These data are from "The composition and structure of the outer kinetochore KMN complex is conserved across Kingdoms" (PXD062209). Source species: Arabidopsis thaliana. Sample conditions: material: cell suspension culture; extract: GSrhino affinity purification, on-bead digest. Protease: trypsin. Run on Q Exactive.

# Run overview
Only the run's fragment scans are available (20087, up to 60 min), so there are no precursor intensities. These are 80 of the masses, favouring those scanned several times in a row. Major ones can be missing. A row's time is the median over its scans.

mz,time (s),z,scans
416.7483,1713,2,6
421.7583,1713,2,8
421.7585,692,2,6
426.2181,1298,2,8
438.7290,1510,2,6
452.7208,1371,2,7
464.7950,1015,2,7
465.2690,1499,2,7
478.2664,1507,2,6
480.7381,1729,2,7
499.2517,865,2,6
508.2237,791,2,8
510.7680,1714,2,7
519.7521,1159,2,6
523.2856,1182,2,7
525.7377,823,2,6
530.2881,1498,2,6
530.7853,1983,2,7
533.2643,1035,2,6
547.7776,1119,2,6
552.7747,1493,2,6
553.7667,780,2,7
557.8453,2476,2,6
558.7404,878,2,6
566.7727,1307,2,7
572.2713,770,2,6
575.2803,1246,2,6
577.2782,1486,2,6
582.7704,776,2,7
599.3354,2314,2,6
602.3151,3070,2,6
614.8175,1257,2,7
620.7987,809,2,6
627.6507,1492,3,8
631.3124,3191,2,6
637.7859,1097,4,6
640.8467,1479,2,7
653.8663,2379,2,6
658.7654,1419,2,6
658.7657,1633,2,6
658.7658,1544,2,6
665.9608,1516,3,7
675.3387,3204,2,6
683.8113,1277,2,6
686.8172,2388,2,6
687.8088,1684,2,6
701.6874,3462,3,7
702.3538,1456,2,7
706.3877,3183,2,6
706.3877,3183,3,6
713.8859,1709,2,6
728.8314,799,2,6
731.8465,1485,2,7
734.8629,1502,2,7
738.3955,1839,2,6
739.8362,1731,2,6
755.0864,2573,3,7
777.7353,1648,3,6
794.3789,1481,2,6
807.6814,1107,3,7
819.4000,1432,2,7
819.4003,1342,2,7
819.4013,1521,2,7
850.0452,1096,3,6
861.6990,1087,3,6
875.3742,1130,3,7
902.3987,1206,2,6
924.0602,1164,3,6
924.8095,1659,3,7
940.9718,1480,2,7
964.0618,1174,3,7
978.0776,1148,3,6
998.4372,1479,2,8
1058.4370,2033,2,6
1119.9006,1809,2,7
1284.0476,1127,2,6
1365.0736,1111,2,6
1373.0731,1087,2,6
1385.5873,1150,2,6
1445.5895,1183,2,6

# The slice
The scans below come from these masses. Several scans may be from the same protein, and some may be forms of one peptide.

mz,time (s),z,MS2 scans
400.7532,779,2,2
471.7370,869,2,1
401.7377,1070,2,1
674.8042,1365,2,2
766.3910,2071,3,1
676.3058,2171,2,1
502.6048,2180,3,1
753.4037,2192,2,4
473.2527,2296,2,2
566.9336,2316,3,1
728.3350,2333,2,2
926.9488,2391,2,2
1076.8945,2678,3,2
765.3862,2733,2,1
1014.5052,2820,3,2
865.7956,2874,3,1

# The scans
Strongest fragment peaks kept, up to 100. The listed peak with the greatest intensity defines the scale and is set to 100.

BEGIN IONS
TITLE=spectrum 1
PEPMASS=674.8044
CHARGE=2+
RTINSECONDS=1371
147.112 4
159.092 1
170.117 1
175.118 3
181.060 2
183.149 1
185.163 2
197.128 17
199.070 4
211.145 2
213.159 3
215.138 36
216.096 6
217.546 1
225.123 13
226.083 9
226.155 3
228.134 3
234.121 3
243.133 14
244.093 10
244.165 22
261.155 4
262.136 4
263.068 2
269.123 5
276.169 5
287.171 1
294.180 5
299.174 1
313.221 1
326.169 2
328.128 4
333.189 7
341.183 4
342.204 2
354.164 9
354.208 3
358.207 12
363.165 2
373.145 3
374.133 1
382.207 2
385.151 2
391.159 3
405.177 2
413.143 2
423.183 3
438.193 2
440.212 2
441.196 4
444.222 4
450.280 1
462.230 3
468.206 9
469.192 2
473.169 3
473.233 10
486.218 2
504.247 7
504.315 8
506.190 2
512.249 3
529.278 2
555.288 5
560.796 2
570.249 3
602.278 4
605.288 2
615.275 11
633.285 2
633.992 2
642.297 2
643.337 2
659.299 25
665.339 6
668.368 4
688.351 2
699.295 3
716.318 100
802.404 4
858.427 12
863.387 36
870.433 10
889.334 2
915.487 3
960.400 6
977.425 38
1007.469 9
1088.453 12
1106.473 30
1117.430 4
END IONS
Top candidate: ELENFGGEDNPK (0.99)
Matched peaks:
716.32	y7
977.43	y9
863.39	y8
215.14	a2
1106.47	y10
659.30	y6
244.17	y2
243.13	b2
225.12	b2-H2O
1088.45	y10-H2O
358.21	y3
615.28	b5-H2O
244.09	int. EN
473.23	y4
226.08	int. EN-H2O
354.16	b3-H2O
468.21	b4-H2O
504.25	int. LENF
960.40	y9-NH3
216.10	int. EN-CO
602.28	y5
341.18	y3-NH3
147.11	y1
226.16	y2-H2O
699.30	y7-NH3
391.16	int. ENF
633.29	b5
605.29	a5
469.19	b4-NH3
486.22	b4

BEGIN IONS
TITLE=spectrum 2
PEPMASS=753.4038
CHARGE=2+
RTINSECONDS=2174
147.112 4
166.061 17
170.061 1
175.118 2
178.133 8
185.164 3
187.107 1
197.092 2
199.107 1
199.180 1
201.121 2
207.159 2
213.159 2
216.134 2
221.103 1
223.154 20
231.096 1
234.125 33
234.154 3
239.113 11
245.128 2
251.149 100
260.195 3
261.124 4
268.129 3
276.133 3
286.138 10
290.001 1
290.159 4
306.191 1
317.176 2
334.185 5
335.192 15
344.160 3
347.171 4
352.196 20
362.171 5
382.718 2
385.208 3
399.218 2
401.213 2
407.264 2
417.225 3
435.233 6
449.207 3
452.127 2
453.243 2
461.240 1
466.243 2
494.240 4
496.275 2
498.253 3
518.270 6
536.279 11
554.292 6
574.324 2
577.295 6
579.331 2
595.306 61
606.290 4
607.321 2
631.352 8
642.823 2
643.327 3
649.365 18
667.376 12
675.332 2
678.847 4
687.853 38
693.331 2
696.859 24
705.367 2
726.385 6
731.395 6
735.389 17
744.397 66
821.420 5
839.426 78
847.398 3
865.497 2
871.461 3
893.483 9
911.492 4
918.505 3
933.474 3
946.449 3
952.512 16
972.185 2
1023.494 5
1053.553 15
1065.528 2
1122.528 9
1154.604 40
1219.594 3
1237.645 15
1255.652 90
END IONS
Top candidate: LHTTTLPFPYTSK (0.99)
Matched peaks:
251.15	b2
1255.65	y11
839.43	y7
744.40	parent-H2O++
595.31	y5
1154.60	y10
687.85	y12-H2O++
696.86	y12++
223.15	a2
352.20	b3
649.37	b6-H2O
952.51	y8
1237.65	y11-H2O
335.19	y3
1053.55	y9
667.38	b6
239.11	int. HT
536.28	b5-H2O
893.48	b8-H2O
554.29	b5
435.23	b4-H2O
577.30	y5-H2O
821.42	y7-H2O
362.17	int. PYT
334.19	b3-H2O
261.12	int. PY
147.11	y1
911.49	b8
606.29	int. PFPYT
498.25	y4
344.16	int. PYT-H2O
453.24	b4
245.13	int. PF
216.13	y2-H2O
382.72	b7++
221.10	int. HT-H2O

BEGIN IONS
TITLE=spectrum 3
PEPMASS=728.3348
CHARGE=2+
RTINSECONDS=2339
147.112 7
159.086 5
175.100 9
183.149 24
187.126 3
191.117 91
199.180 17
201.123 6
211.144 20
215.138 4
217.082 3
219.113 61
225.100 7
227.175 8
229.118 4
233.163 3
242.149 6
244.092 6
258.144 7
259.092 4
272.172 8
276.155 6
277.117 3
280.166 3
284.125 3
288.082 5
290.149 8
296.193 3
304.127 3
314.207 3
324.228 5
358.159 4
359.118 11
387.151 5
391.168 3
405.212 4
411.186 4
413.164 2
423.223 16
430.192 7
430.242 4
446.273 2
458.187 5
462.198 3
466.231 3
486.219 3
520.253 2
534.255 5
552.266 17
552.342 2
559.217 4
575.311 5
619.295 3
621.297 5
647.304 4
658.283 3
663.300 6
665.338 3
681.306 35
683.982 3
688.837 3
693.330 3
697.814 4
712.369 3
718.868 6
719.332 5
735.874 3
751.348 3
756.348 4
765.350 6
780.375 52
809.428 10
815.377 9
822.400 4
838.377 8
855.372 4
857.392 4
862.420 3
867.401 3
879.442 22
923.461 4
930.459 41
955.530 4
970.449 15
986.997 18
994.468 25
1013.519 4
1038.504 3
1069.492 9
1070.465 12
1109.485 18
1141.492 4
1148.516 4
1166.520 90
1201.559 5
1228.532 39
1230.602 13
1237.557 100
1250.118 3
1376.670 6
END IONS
Top candidate: AFAGDDVVEEFEK (0.99)
Matched peaks:
1237.56	y11
191.12	a2
1166.52	y10
219.11	b2
780.38	y6
681.31	y5
994.47	y8
879.44	y7
552.27	y4
423.22	y3
359.12	int. AGDD
290.15	b3
147.11	y1
258.14	y2-H2O
201.12	int. VE-CO
276.16	y2
244.09	int. AGD
663.30	y5-H2O
387.15	int. GDDV
719.33	parent-H2O++
288.08	int. GDD
534.26	y4-H2O
229.12	int. VE
358.16	int. VEE
559.22	b6-H2O
259.09	int. EE
405.21	y3-H2O
1148.52	y10-H2O
277.12	int. EF
862.42	y7-NH3
658.28	b7-H2O
462.20	b5

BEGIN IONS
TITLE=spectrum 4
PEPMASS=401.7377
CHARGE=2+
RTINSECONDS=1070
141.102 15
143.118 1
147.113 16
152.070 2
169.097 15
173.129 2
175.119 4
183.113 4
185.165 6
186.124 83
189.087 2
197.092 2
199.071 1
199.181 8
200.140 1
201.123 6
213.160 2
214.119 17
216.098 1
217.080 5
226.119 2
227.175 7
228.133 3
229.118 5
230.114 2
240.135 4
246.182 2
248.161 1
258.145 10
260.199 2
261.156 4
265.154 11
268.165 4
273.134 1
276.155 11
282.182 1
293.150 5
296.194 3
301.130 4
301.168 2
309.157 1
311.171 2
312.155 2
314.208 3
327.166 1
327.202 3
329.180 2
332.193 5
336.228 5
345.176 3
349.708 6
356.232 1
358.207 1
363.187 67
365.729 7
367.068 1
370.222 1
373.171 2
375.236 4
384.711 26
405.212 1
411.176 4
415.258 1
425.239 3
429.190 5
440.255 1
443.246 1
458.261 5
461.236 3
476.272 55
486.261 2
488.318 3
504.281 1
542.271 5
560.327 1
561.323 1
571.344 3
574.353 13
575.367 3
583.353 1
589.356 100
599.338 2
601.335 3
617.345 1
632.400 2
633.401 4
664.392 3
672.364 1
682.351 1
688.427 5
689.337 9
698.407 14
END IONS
Top candidate: NVIISEK (0.99)
Matched peaks:
589.36	y5
186.12	a2
363.19	y3
476.27	y4
214.12	b2
147.11	y1
276.16	y2
258.15	y2-H2O
199.18	int. II-CO
227.18	int. II
201.12	int. IS
185.17	int. VI-CO
688.43	y6
458.26	y4-H2O
217.08	int. SE
183.11	int. IS-H2O
327.20	b3
345.18	y3-H2O
571.34	y5-H2O
314.21	int. IIS
173.13	int. IS-CO
189.09	int. SE-CO
213.16	int. VI
197.09	b2-NH3
443.25	int. IISE
199.07	int. SE-H2O

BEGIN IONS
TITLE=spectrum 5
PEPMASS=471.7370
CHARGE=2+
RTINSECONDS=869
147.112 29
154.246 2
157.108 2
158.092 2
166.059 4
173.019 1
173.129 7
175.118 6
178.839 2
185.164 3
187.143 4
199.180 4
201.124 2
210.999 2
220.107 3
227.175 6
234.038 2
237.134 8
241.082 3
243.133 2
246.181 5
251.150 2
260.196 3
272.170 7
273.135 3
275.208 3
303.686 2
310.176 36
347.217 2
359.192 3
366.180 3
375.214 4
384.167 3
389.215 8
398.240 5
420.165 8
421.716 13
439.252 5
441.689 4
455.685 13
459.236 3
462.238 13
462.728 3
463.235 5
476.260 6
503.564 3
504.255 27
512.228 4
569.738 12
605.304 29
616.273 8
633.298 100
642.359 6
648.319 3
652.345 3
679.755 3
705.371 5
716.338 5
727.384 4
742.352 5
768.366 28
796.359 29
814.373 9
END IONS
Top candidate: RAFEEYK (0.40)
Matched peaks:
633.30	b5
310.18	y2
147.11	y1
796.36	b6
605.30	a5
768.37	a6
504.26	b4
616.27	b5-NH3
476.26	a4
375.21	b3
462.73	parent-H2O++
347.22	a3

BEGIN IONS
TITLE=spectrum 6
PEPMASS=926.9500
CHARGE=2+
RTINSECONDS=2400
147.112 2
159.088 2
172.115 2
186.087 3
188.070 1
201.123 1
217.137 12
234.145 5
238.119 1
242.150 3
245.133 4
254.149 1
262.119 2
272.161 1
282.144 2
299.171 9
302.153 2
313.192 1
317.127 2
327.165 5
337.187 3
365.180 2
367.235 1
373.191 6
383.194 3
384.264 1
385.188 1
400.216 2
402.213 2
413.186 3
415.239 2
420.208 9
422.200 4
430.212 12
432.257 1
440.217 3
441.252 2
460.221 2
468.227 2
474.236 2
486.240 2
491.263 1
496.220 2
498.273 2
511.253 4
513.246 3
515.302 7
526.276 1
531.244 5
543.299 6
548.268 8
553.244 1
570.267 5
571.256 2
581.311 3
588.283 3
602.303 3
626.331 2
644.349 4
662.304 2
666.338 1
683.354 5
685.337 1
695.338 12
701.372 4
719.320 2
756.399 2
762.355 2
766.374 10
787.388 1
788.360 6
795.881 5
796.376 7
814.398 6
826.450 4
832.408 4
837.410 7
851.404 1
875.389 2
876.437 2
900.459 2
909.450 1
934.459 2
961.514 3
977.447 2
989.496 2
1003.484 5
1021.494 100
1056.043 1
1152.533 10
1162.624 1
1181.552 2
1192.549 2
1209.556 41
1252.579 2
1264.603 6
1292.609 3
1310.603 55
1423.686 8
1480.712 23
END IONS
Top candidate: MLQGLTGMPSAAFQGESK (0.99)
Matched peaks:
1021.49	y10
1310.60	y13
1209.56	y12
1480.71	y15
695.34	y6
430.21	b4
217.14	a2
1152.53	y11
766.37	y7
299.17	int. LQG
420.21	y4
1423.69	y14
548.27	y5
515.30	a5
837.41	y8
796.38	y16-NH3++
373.19	b3
543.30	b5
814.40	b8-H2O
327.17	int. PSAA
1003.48	y10-H2O
683.35	b7-H2O
795.88	y16-H2O++
234.15	y2
531.24	y5-NH3
701.37	b7
832.41	b8
644.35	b6
511.25	y10++
245.13	b2
1292.61	y13-H2O
186.09	int. QG
413.19	b4-NH3
242.15	int. LQ
147.11	y1
626.33	b6-H2O
474.24	int. PSAAF
254.15	int. GLT-H2O
526.28	b5-NH3
272.16	int. GLT

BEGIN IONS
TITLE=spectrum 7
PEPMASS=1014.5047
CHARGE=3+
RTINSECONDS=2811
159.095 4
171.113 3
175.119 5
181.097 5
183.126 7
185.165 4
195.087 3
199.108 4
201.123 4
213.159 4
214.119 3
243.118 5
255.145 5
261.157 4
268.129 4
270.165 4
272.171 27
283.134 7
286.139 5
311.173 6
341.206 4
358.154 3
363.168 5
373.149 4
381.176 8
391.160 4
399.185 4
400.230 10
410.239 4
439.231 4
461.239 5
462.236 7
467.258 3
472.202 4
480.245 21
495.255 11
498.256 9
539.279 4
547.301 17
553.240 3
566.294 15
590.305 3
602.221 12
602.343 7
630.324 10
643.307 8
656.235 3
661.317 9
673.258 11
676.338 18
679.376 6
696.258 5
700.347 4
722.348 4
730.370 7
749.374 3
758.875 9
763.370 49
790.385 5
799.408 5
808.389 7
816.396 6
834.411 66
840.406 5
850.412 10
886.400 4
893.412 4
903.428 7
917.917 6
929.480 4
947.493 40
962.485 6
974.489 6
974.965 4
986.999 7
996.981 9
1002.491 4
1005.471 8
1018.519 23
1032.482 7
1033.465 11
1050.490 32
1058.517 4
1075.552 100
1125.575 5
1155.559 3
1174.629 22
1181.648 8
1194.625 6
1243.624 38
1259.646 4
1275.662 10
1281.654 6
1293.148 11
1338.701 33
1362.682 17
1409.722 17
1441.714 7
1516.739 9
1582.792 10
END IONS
Top candidate: EAPTVYFNQPVNVGYSTVGAIASEFQPR (0.99)
Matched peaks:
1075.55	y10
834.41	y7
763.37	y6
947.49	y8
1050.49	b9
272.17	y2
1018.52	y9
1174.63	y11
480.25	b5-H2O
676.34	y5
1362.68	y13
547.30	y4
1033.47	b9-NH3
1275.66	y12
400.23	y3
630.32	int. PVNVGY
1582.79	y15
498.26	b5
661.32	b6
1516.74	b14
643.31	b6-H2O
381.18	b4-H2O
808.39	b7
1032.48	b9-H2O
1441.71	b13-H2O
311.17	int. PVN
816.40	y7-H2O
175.12	y1
461.24	int. PTVY
790.39	b7-H2O
255.15	y2-NH3
181.10	int. PT-H2O
201.12	int. TV
410.24	int. PVNV
722.35	int. PTVYFN
439.23	int. NQPV
929.48	y8-H2O
199.11	int. PT
399.19	b4
1058.52	y10-NH3
467.26	int. PVNVG
553.24	int. YFNQ
214.12	int. VN
171.11	int. PT-CO

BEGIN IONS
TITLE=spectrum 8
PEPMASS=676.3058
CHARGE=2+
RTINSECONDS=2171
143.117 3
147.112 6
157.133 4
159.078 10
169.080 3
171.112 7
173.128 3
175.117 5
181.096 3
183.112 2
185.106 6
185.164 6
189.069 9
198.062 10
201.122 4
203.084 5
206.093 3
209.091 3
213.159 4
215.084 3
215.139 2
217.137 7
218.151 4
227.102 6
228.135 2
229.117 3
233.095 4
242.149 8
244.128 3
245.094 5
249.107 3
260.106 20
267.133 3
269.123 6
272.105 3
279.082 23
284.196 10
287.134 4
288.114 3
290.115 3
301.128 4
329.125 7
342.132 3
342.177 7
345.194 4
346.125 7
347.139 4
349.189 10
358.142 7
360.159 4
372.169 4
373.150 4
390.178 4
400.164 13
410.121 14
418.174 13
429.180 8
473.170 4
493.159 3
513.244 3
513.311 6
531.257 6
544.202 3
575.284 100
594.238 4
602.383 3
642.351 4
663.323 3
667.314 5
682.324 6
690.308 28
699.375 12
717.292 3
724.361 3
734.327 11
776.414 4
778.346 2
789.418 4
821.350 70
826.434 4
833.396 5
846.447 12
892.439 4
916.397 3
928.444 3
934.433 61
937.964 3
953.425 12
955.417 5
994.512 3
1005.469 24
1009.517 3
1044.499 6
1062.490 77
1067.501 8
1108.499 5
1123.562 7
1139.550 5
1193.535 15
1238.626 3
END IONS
Top candidate: SAMGALMDPEMAK (0.99)
Matched peaks:
575.28	y5
1062.49	y10
821.35	y7
934.43	y8
690.31	y6
1005.47	y9
260.11	int. AMG
1193.54	y11
418.17	b5
400.16	b5-H2O
349.19	y3
159.08	b2
189.07	int. MG
242.15	int. GAL
429.18	int. PEMA
329.13	b4-H2O
358.14	int. PEM
147.11	y1
531.26	b6
227.10	int. PE
203.08	int. AM
360.16	int. LMD
473.17	int. MDPE
201.12	y2-NH3
218.15	y2
390.18	a5
347.14	b4
209.09	int. PE-H2O
290.12	b3
272.11	b3-H2O
513.24	b6-H2O

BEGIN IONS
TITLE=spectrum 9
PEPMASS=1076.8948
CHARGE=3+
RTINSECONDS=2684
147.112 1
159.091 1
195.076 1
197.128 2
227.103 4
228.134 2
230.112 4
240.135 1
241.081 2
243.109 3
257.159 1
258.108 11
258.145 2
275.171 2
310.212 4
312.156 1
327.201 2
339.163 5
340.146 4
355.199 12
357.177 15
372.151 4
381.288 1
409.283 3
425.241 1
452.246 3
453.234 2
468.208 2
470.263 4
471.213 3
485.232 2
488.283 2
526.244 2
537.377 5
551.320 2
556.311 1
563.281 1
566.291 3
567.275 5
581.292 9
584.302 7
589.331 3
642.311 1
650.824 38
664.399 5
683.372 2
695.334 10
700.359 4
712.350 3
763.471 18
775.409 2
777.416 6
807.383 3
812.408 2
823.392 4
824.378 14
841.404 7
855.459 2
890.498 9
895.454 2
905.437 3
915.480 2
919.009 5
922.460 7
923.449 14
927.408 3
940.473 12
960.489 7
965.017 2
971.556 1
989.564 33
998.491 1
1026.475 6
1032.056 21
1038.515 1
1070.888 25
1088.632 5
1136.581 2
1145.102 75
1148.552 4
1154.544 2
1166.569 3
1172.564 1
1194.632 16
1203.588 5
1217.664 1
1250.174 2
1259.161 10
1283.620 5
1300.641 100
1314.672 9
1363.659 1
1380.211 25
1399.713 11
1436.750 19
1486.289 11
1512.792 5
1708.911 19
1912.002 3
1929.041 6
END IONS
Top candidate: QEVLNQEVPEPEKPVLVPGWGQWTNVQK (0.99)
Matched peaks:
1300.64	y11
1145.10	y20++
650.82	y11++
1070.89	parent-H2O+++
1380.21	y24++
1032.06	y18++
1436.75	y25++
1708.91	y15
1194.63	y21++
357.18	b3
824.38	b7-NH3
923.45	b8-NH3
940.47	b8
355.20	int. PEK
1486.29	y26++
1399.71	y12
258.11	b2
1259.16	y22++
695.33	b6-NH3
1314.67	y23-NH3++
581.29	int. PEPEK
922.46	b8-H2O
584.30	b5
841.40	b7
960.49	y8
1929.04	b17
567.28	b5-NH3
1203.59	y10
664.40	int. PEKPVL
919.01	y16++
339.16	b3-H2O
1512.79	y13
1283.62	y11-NH3
227.10	int. PE
310.21	int. PVL
1148.55	b10-H2O
230.11	a2
823.39	b7-H2O
700.36	y12++
470.26	b4
340.15	b3-NH3
372.15	int. NQE
1912.00	b17-NH3
452.25	int. PEKP
589.33	y5
409.28	int. PVLV
1166.57	b10
566.29	b5-H2O
243.11	int. NQ
488.28	y4
915.48	b16++
275.17	y2
485.23	int. LNQE
241.08	b2-NH3
775.41	y6
197.13	int. VP
1136.58	y20-NH3++
258.15	y2-NH3
965.02	b17++
453.23	b4-NH3
526.24	int. PGWGQ
228.13	int. LN
327.20	int. VLN
551.32	int. PEKPV
159.09	W immonium
257.16	y2-H2O
556.31	a5
147.11	y1
642.31	y11-NH3++

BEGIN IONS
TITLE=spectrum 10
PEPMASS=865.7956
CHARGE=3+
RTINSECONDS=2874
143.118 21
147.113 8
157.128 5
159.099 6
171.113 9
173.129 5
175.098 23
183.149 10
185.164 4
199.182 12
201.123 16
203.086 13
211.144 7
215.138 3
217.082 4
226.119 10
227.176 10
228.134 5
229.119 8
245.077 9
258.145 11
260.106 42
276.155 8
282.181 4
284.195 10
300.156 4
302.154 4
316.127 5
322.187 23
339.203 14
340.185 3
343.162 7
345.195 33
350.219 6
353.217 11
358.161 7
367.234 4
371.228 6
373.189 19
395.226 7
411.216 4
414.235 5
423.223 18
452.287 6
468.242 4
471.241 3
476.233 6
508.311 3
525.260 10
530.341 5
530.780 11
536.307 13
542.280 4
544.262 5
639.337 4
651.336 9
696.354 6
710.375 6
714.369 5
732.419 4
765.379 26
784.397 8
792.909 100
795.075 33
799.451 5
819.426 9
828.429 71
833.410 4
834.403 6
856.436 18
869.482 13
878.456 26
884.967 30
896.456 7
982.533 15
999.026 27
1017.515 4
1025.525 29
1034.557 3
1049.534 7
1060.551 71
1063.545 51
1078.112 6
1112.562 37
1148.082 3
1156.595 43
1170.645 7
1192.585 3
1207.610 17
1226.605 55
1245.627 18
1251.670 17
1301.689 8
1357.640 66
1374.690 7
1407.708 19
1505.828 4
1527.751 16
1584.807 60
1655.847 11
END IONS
Top candidate: GLISVEDLLAPLEGQPGFNDLNKR (0.99)
Matched peaks:
792.91	y14++
828.43	y15++
1060.55	y9
1357.64	y12-NH3
1584.81	y14
1063.55	y19++
1156.60	y21++
884.97	y16++
999.03	y18++
143.12	a2
1245.63	y11
201.12	int. IS
199.18	int. LI-CO
1655.85	y15
530.78	y9++
353.22	b4-H2O
183.15	int. PL-CO
227.18	int. LI
226.12	int. QP
284.20	b3
171.11	b2
245.08	int. ED
819.43	y15-H2O++
784.40	y14-NH3++
229.12	int. VE
358.16	int. EDL
343.16	int. NDL
211.14	int. PL
371.23	b4
452.29	b5-H2O
696.35	b7-H2O
714.37	b7
228.13	int. LN
173.13	int. IS-CO
530.34	y4
282.18	int. LAP
217.08	int. ED-CO
300.16	int. LEG
1148.08	y21-NH3++
340.19	int. PLE
471.24	int. EDLL
Probably co-isolated: AMGIMNSFINDIFEK (2+, m/z 865.42): y1 147.11, b2 203.09, b3 260.11, y2 276.16, b4 373.19, y3 423.22, y4 536.31, y5 651.34, y6 765.38, y7 878.46, y8 1025.53, y9 1112.56, y10 1226.61, y13 1527.75

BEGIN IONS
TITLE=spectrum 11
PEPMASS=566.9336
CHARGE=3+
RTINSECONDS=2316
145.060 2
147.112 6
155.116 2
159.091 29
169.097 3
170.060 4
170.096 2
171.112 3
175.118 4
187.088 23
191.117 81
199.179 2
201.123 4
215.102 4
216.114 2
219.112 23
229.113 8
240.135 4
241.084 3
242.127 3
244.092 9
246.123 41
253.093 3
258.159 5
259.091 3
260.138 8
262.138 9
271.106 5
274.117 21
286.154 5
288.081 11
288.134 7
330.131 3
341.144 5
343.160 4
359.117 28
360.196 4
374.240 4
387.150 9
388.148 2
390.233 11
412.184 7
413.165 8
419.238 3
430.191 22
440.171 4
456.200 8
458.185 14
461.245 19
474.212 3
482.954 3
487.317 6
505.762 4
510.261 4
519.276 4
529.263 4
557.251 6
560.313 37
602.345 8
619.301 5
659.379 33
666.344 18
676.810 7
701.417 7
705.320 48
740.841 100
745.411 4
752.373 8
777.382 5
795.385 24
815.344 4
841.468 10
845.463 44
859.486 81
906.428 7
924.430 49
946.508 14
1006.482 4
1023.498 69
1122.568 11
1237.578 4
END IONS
Relative to scan 3, this peptide measures about 243.12 Da heavier. Recurring here: that scan's b2 and y1. Moved by the same mass: scan 3's y2 to 519.28 (y4 here), y3 to 666.34 (y5 here), y4 to 795.39 (y6 here), y5 to 924.43 (y7 here), y6 to 1023.50 (y8 here).
Top candidate: AFAGDDVVEEFEKDK (0.99)
Matched peaks:
740.84	y13++
191.12	a2
1023.50	y8
924.43	y7
705.32	y12++
359.12	int. AGDD
795.39	y6
219.11	b2
666.34	y5
288.08	int. GDD
390.23	y3
1122.57	y9
387.15	int. GDDV
262.14	y2
244.09	int. AGD
260.14	y4++
906.43	y7-H2O
676.81	y11++
147.11	y1
619.30	y10++
777.38	y6-H2O
1237.58	y10
215.10	int. DV
519.28	y4
259.09	int. EE
330.13	int. DDV

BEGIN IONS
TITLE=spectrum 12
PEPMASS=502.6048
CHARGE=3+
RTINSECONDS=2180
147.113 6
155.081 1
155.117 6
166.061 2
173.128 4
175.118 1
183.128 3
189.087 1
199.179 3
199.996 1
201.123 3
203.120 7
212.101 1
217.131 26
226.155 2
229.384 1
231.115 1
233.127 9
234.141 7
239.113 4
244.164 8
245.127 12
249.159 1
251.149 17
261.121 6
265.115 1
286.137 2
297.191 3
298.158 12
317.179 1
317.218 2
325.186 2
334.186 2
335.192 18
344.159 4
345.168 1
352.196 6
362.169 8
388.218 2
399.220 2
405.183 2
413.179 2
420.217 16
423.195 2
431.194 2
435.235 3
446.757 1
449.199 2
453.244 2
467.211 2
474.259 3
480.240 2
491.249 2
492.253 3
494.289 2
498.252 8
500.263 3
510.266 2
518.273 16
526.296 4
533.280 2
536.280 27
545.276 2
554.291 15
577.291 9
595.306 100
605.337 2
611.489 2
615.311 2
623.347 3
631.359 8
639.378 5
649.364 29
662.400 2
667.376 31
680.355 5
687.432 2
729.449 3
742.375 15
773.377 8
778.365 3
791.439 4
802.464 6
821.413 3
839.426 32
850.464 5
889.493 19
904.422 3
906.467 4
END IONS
Same neutral mass as scan 2, at another charge and at about the same time. Shared peaks include that scan's b4, b5, b6, y1, y3, y4, y5 and y7.
Top candidate: LHTTTLPFPYTSK (0.99)
Matched peaks:
595.31	y5
839.43	y7
667.38	b6
649.36	b6-H2O
536.28	b5-H2O
217.13	int. PF-CO
335.19	y3
251.15	b2
518.27	y9-H2O++
420.22	y7++
554.29	b5
742.38	y6
298.16	y5++
245.13	int. PF
233.13	int. PY-CO
577.29	y5-H2O
498.25	y4
362.17	int. PYT
234.14	y2
261.12	int. PY
147.11	y1
352.20	b3
680.36	b12++
639.38	a6
526.30	a5
239.11	int. HT
344.16	int. PYT-H2O
435.24	b4-H2O
821.41	y7-H2O
325.19	b6-H2O++
449.20	int. PYTS
480.24	y4-H2O
453.24	b4
317.18	y3-H2O
265.12	int. YT
189.09	int. TS

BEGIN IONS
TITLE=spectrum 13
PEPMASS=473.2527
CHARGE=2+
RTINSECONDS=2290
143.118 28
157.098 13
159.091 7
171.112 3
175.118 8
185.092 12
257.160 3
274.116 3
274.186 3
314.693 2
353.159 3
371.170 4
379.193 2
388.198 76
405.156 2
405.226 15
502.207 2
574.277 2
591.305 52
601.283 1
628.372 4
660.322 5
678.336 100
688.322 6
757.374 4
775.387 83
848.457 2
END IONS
Top candidate: GLPSWMVR (0.99)
Matched peaks:
678.34	y5
775.39	y6
388.20	y6++
591.31	y4
143.12	a2
405.23	y3
157.10	int. PS-CO
185.09	int. PS
175.12	y1
159.09	W immonium
660.32	y5-H2O
757.37	y6-H2O
371.17	int. PSW
353.16	int. PSW-H2O
274.19	y2
171.11	b2
257.16	y2-NH3
274.12	int. SW
379.19	y6-H2O++
502.21	int. PSWM
405.16	int. SWM
574.28	y4-NH3

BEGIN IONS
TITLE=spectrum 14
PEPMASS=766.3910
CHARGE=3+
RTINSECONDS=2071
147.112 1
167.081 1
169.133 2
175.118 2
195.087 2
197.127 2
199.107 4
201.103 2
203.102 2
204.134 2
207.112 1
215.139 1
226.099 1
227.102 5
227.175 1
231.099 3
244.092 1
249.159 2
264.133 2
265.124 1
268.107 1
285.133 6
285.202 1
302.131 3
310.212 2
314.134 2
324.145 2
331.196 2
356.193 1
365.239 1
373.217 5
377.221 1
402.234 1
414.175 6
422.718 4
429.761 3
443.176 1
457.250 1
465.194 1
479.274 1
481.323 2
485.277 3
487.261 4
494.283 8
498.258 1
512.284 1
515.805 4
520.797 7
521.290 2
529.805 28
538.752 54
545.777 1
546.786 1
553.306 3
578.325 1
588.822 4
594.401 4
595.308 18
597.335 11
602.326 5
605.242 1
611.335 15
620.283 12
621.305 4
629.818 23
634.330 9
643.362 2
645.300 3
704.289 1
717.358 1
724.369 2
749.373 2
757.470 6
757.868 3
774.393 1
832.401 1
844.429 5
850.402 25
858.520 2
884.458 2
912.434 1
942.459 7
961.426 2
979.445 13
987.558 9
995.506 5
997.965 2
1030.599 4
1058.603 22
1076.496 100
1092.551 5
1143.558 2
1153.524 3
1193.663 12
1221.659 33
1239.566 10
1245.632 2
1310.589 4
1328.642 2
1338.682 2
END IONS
Top candidate: KRPVLYTEAYPESEFNPTR (0.99)
Matched peaks:
1076.50	y9
538.75	y9++
1221.66	b10
529.81	b9++
850.40	y7
1058.60	b9
611.34	b10++
979.45	y8
620.28	y10++
1193.66	a10
1239.57	y10
634.33	y5
987.56	b8
494.28	b8++
520.80	b9-H2O++
757.47	b6
373.22	y3
227.10	int. PE
602.33	b10-H2O++
487.26	y4
1030.60	a9
1310.59	y11
594.40	b5
199.11	int. PT
485.28	b8-H2O++
231.10	int. TE
429.76	b7++
175.12	y1
521.29	b9-NH3++
197.13	int. PV
858.52	b7
997.97	y17-H2O++
961.43	y8-H2O
169.13	int. PV-CO
314.13	int. PES
203.10	int. TE-CO
481.32	b4
310.21	int. PVL
704.29	int. PESEFN
443.18	int. PESE
465.19	int. YTEA
285.20	b2
356.19	y3-NH3

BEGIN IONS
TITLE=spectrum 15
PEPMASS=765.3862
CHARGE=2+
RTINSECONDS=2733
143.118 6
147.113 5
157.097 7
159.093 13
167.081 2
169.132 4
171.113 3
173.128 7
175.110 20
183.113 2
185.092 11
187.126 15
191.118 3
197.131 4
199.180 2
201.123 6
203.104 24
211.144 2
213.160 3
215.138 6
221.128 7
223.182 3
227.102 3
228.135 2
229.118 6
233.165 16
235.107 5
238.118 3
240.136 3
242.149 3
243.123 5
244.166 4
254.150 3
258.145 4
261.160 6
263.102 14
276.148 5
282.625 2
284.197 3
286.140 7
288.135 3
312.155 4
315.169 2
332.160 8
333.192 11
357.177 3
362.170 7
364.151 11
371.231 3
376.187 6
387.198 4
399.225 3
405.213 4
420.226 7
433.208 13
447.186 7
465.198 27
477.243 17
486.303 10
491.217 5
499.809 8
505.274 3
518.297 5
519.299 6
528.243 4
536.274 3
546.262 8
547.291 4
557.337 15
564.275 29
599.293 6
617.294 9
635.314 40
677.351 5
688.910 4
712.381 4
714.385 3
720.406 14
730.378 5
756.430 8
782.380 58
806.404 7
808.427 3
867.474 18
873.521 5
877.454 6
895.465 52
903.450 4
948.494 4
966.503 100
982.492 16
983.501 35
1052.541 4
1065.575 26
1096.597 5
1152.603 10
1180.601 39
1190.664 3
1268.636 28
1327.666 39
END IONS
Top candidate: TTFDVALFASGSWK (0.99)
Matched peaks:
966.50	b9
782.38	y7
895.47	b8
635.31	b6
1327.67	y12
1180.60	y11
564.28	b5
465.20	b4
1065.58	y10
203.10	b2
175.11	a2
477.24	y4
233.17	int. LF-CO
263.10	int. FD
159.09	W immonium
433.21	int. FDVA
364.15	int. TFD
333.19	y2
185.09	b2-H2O
617.29	b6-H2O
332.16	b3-H2O
546.26	b5-H2O
286.14	int. DVA
447.19	b4-H2O
420.23	y3
362.17	int. FDV
261.16	int. LF
143.12	int. VA-CO
877.45	b8-H2O
235.11	int. FD-CO
730.38	b7-H2O
147.11	y1
948.49	b9-H2O
399.23	int. DVAL
171.11	int. VA
536.27	a5
284.20	int. VAL

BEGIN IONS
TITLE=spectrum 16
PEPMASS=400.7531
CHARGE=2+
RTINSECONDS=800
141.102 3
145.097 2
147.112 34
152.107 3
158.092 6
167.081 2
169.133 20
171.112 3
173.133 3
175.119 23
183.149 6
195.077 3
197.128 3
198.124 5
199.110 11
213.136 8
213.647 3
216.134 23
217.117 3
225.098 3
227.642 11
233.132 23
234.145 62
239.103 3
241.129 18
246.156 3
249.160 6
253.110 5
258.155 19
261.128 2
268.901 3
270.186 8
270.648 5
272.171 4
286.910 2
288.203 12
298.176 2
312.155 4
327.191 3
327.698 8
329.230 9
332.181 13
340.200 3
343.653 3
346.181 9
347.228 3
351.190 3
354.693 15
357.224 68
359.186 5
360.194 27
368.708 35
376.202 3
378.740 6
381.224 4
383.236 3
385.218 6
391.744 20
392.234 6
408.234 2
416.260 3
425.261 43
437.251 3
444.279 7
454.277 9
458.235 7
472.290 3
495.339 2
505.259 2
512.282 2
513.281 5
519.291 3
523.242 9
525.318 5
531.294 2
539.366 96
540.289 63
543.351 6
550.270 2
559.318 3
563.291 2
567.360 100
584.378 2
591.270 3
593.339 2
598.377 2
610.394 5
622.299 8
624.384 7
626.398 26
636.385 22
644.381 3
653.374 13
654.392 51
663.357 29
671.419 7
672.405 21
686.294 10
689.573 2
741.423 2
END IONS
Top candidate: TRVPISK (0.98)
Matched peaks:
567.36	b5
539.37	a5
357.22	b3
234.15	y2
654.39	b6
147.11	y1
626.40	a6
216.13	y2-H2O
636.39	b6-H2O
391.74	parent-H2O++
169.13	int. VP-CO
258.16	b2
241.13	b2-NH3
227.64	b4++
329.23	a3
454.28	b4
327.70	b6++
444.28	y4
543.35	y5
392.23	parent-NH3++
217.12	y2-NH3
437.25	b4-NH3
347.23	y3
197.13	int. VP
340.20	b3-NH3
298.18	int. PIS

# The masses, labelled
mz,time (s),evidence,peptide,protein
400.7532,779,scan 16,TRVPISK,Uncharacterized protein (A0A178V0R0)
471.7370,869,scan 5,RAFEEYK (only a guess),"Uncharacterized protein (A0A178V0R0), if the peptide is right"
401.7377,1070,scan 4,NVIISEK,Uncharacterized protein (A0A178V0R0)
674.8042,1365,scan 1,ELENFGGEDNPK,Uncharacterized protein (A0A178V0R0)
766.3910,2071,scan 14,KRPVLYTEAYPESEFNPTR,Uncharacterized protein (A0A178V0R0)
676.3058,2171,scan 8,SAMGALMDPEMAK,Uncharacterized protein (A0A178V0R0)
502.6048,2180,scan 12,LHTTTLPFPYTSK,Uncharacterized protein (A0A178V0R0)
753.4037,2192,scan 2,LHTTTLPFPYTSK,Uncharacterized protein (A0A178V0R0)
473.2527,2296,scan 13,GLPSWMVR,Uncharacterized protein (A0A178V0R0)
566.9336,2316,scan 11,AFAGDDVVEEFEKDK,Uncharacterized protein (A0A178V0R0)
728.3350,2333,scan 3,AFAGDDVVEEFEK,Uncharacterized protein (A0A178V0R0)
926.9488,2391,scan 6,MLQGLTGMPSAAFQGESK,Uncharacterized protein (A0A178V0R0)
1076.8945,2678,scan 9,QEVLNQEVPEPEKPVLVPGWGQWTNVQK,Uncharacterized protein (A0A178V0R0)
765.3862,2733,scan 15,TTFDVALFASGSWK,Uncharacterized protein (A0A178V0R0)
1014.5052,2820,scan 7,EAPTVYFNQPVNVGYSTVGAIASEFQPR,a variant or close relative of Uncharacterized protein (A0A178V0R0)
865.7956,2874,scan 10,GLISVEDLLAPLEGQPGFNDLNKR,Uncharacterized protein (A0A178V0R0)

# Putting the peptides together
- Scans 1, 2, 3, 4, 6, 7, 8, 9, 10, 11, 12, 13, 14, 15 and 16: 14 peptides of Uncharacterized protein (AXX17_At4g03010, A0A178V0R0) or of its close relatives. Scan 5 may belong here too.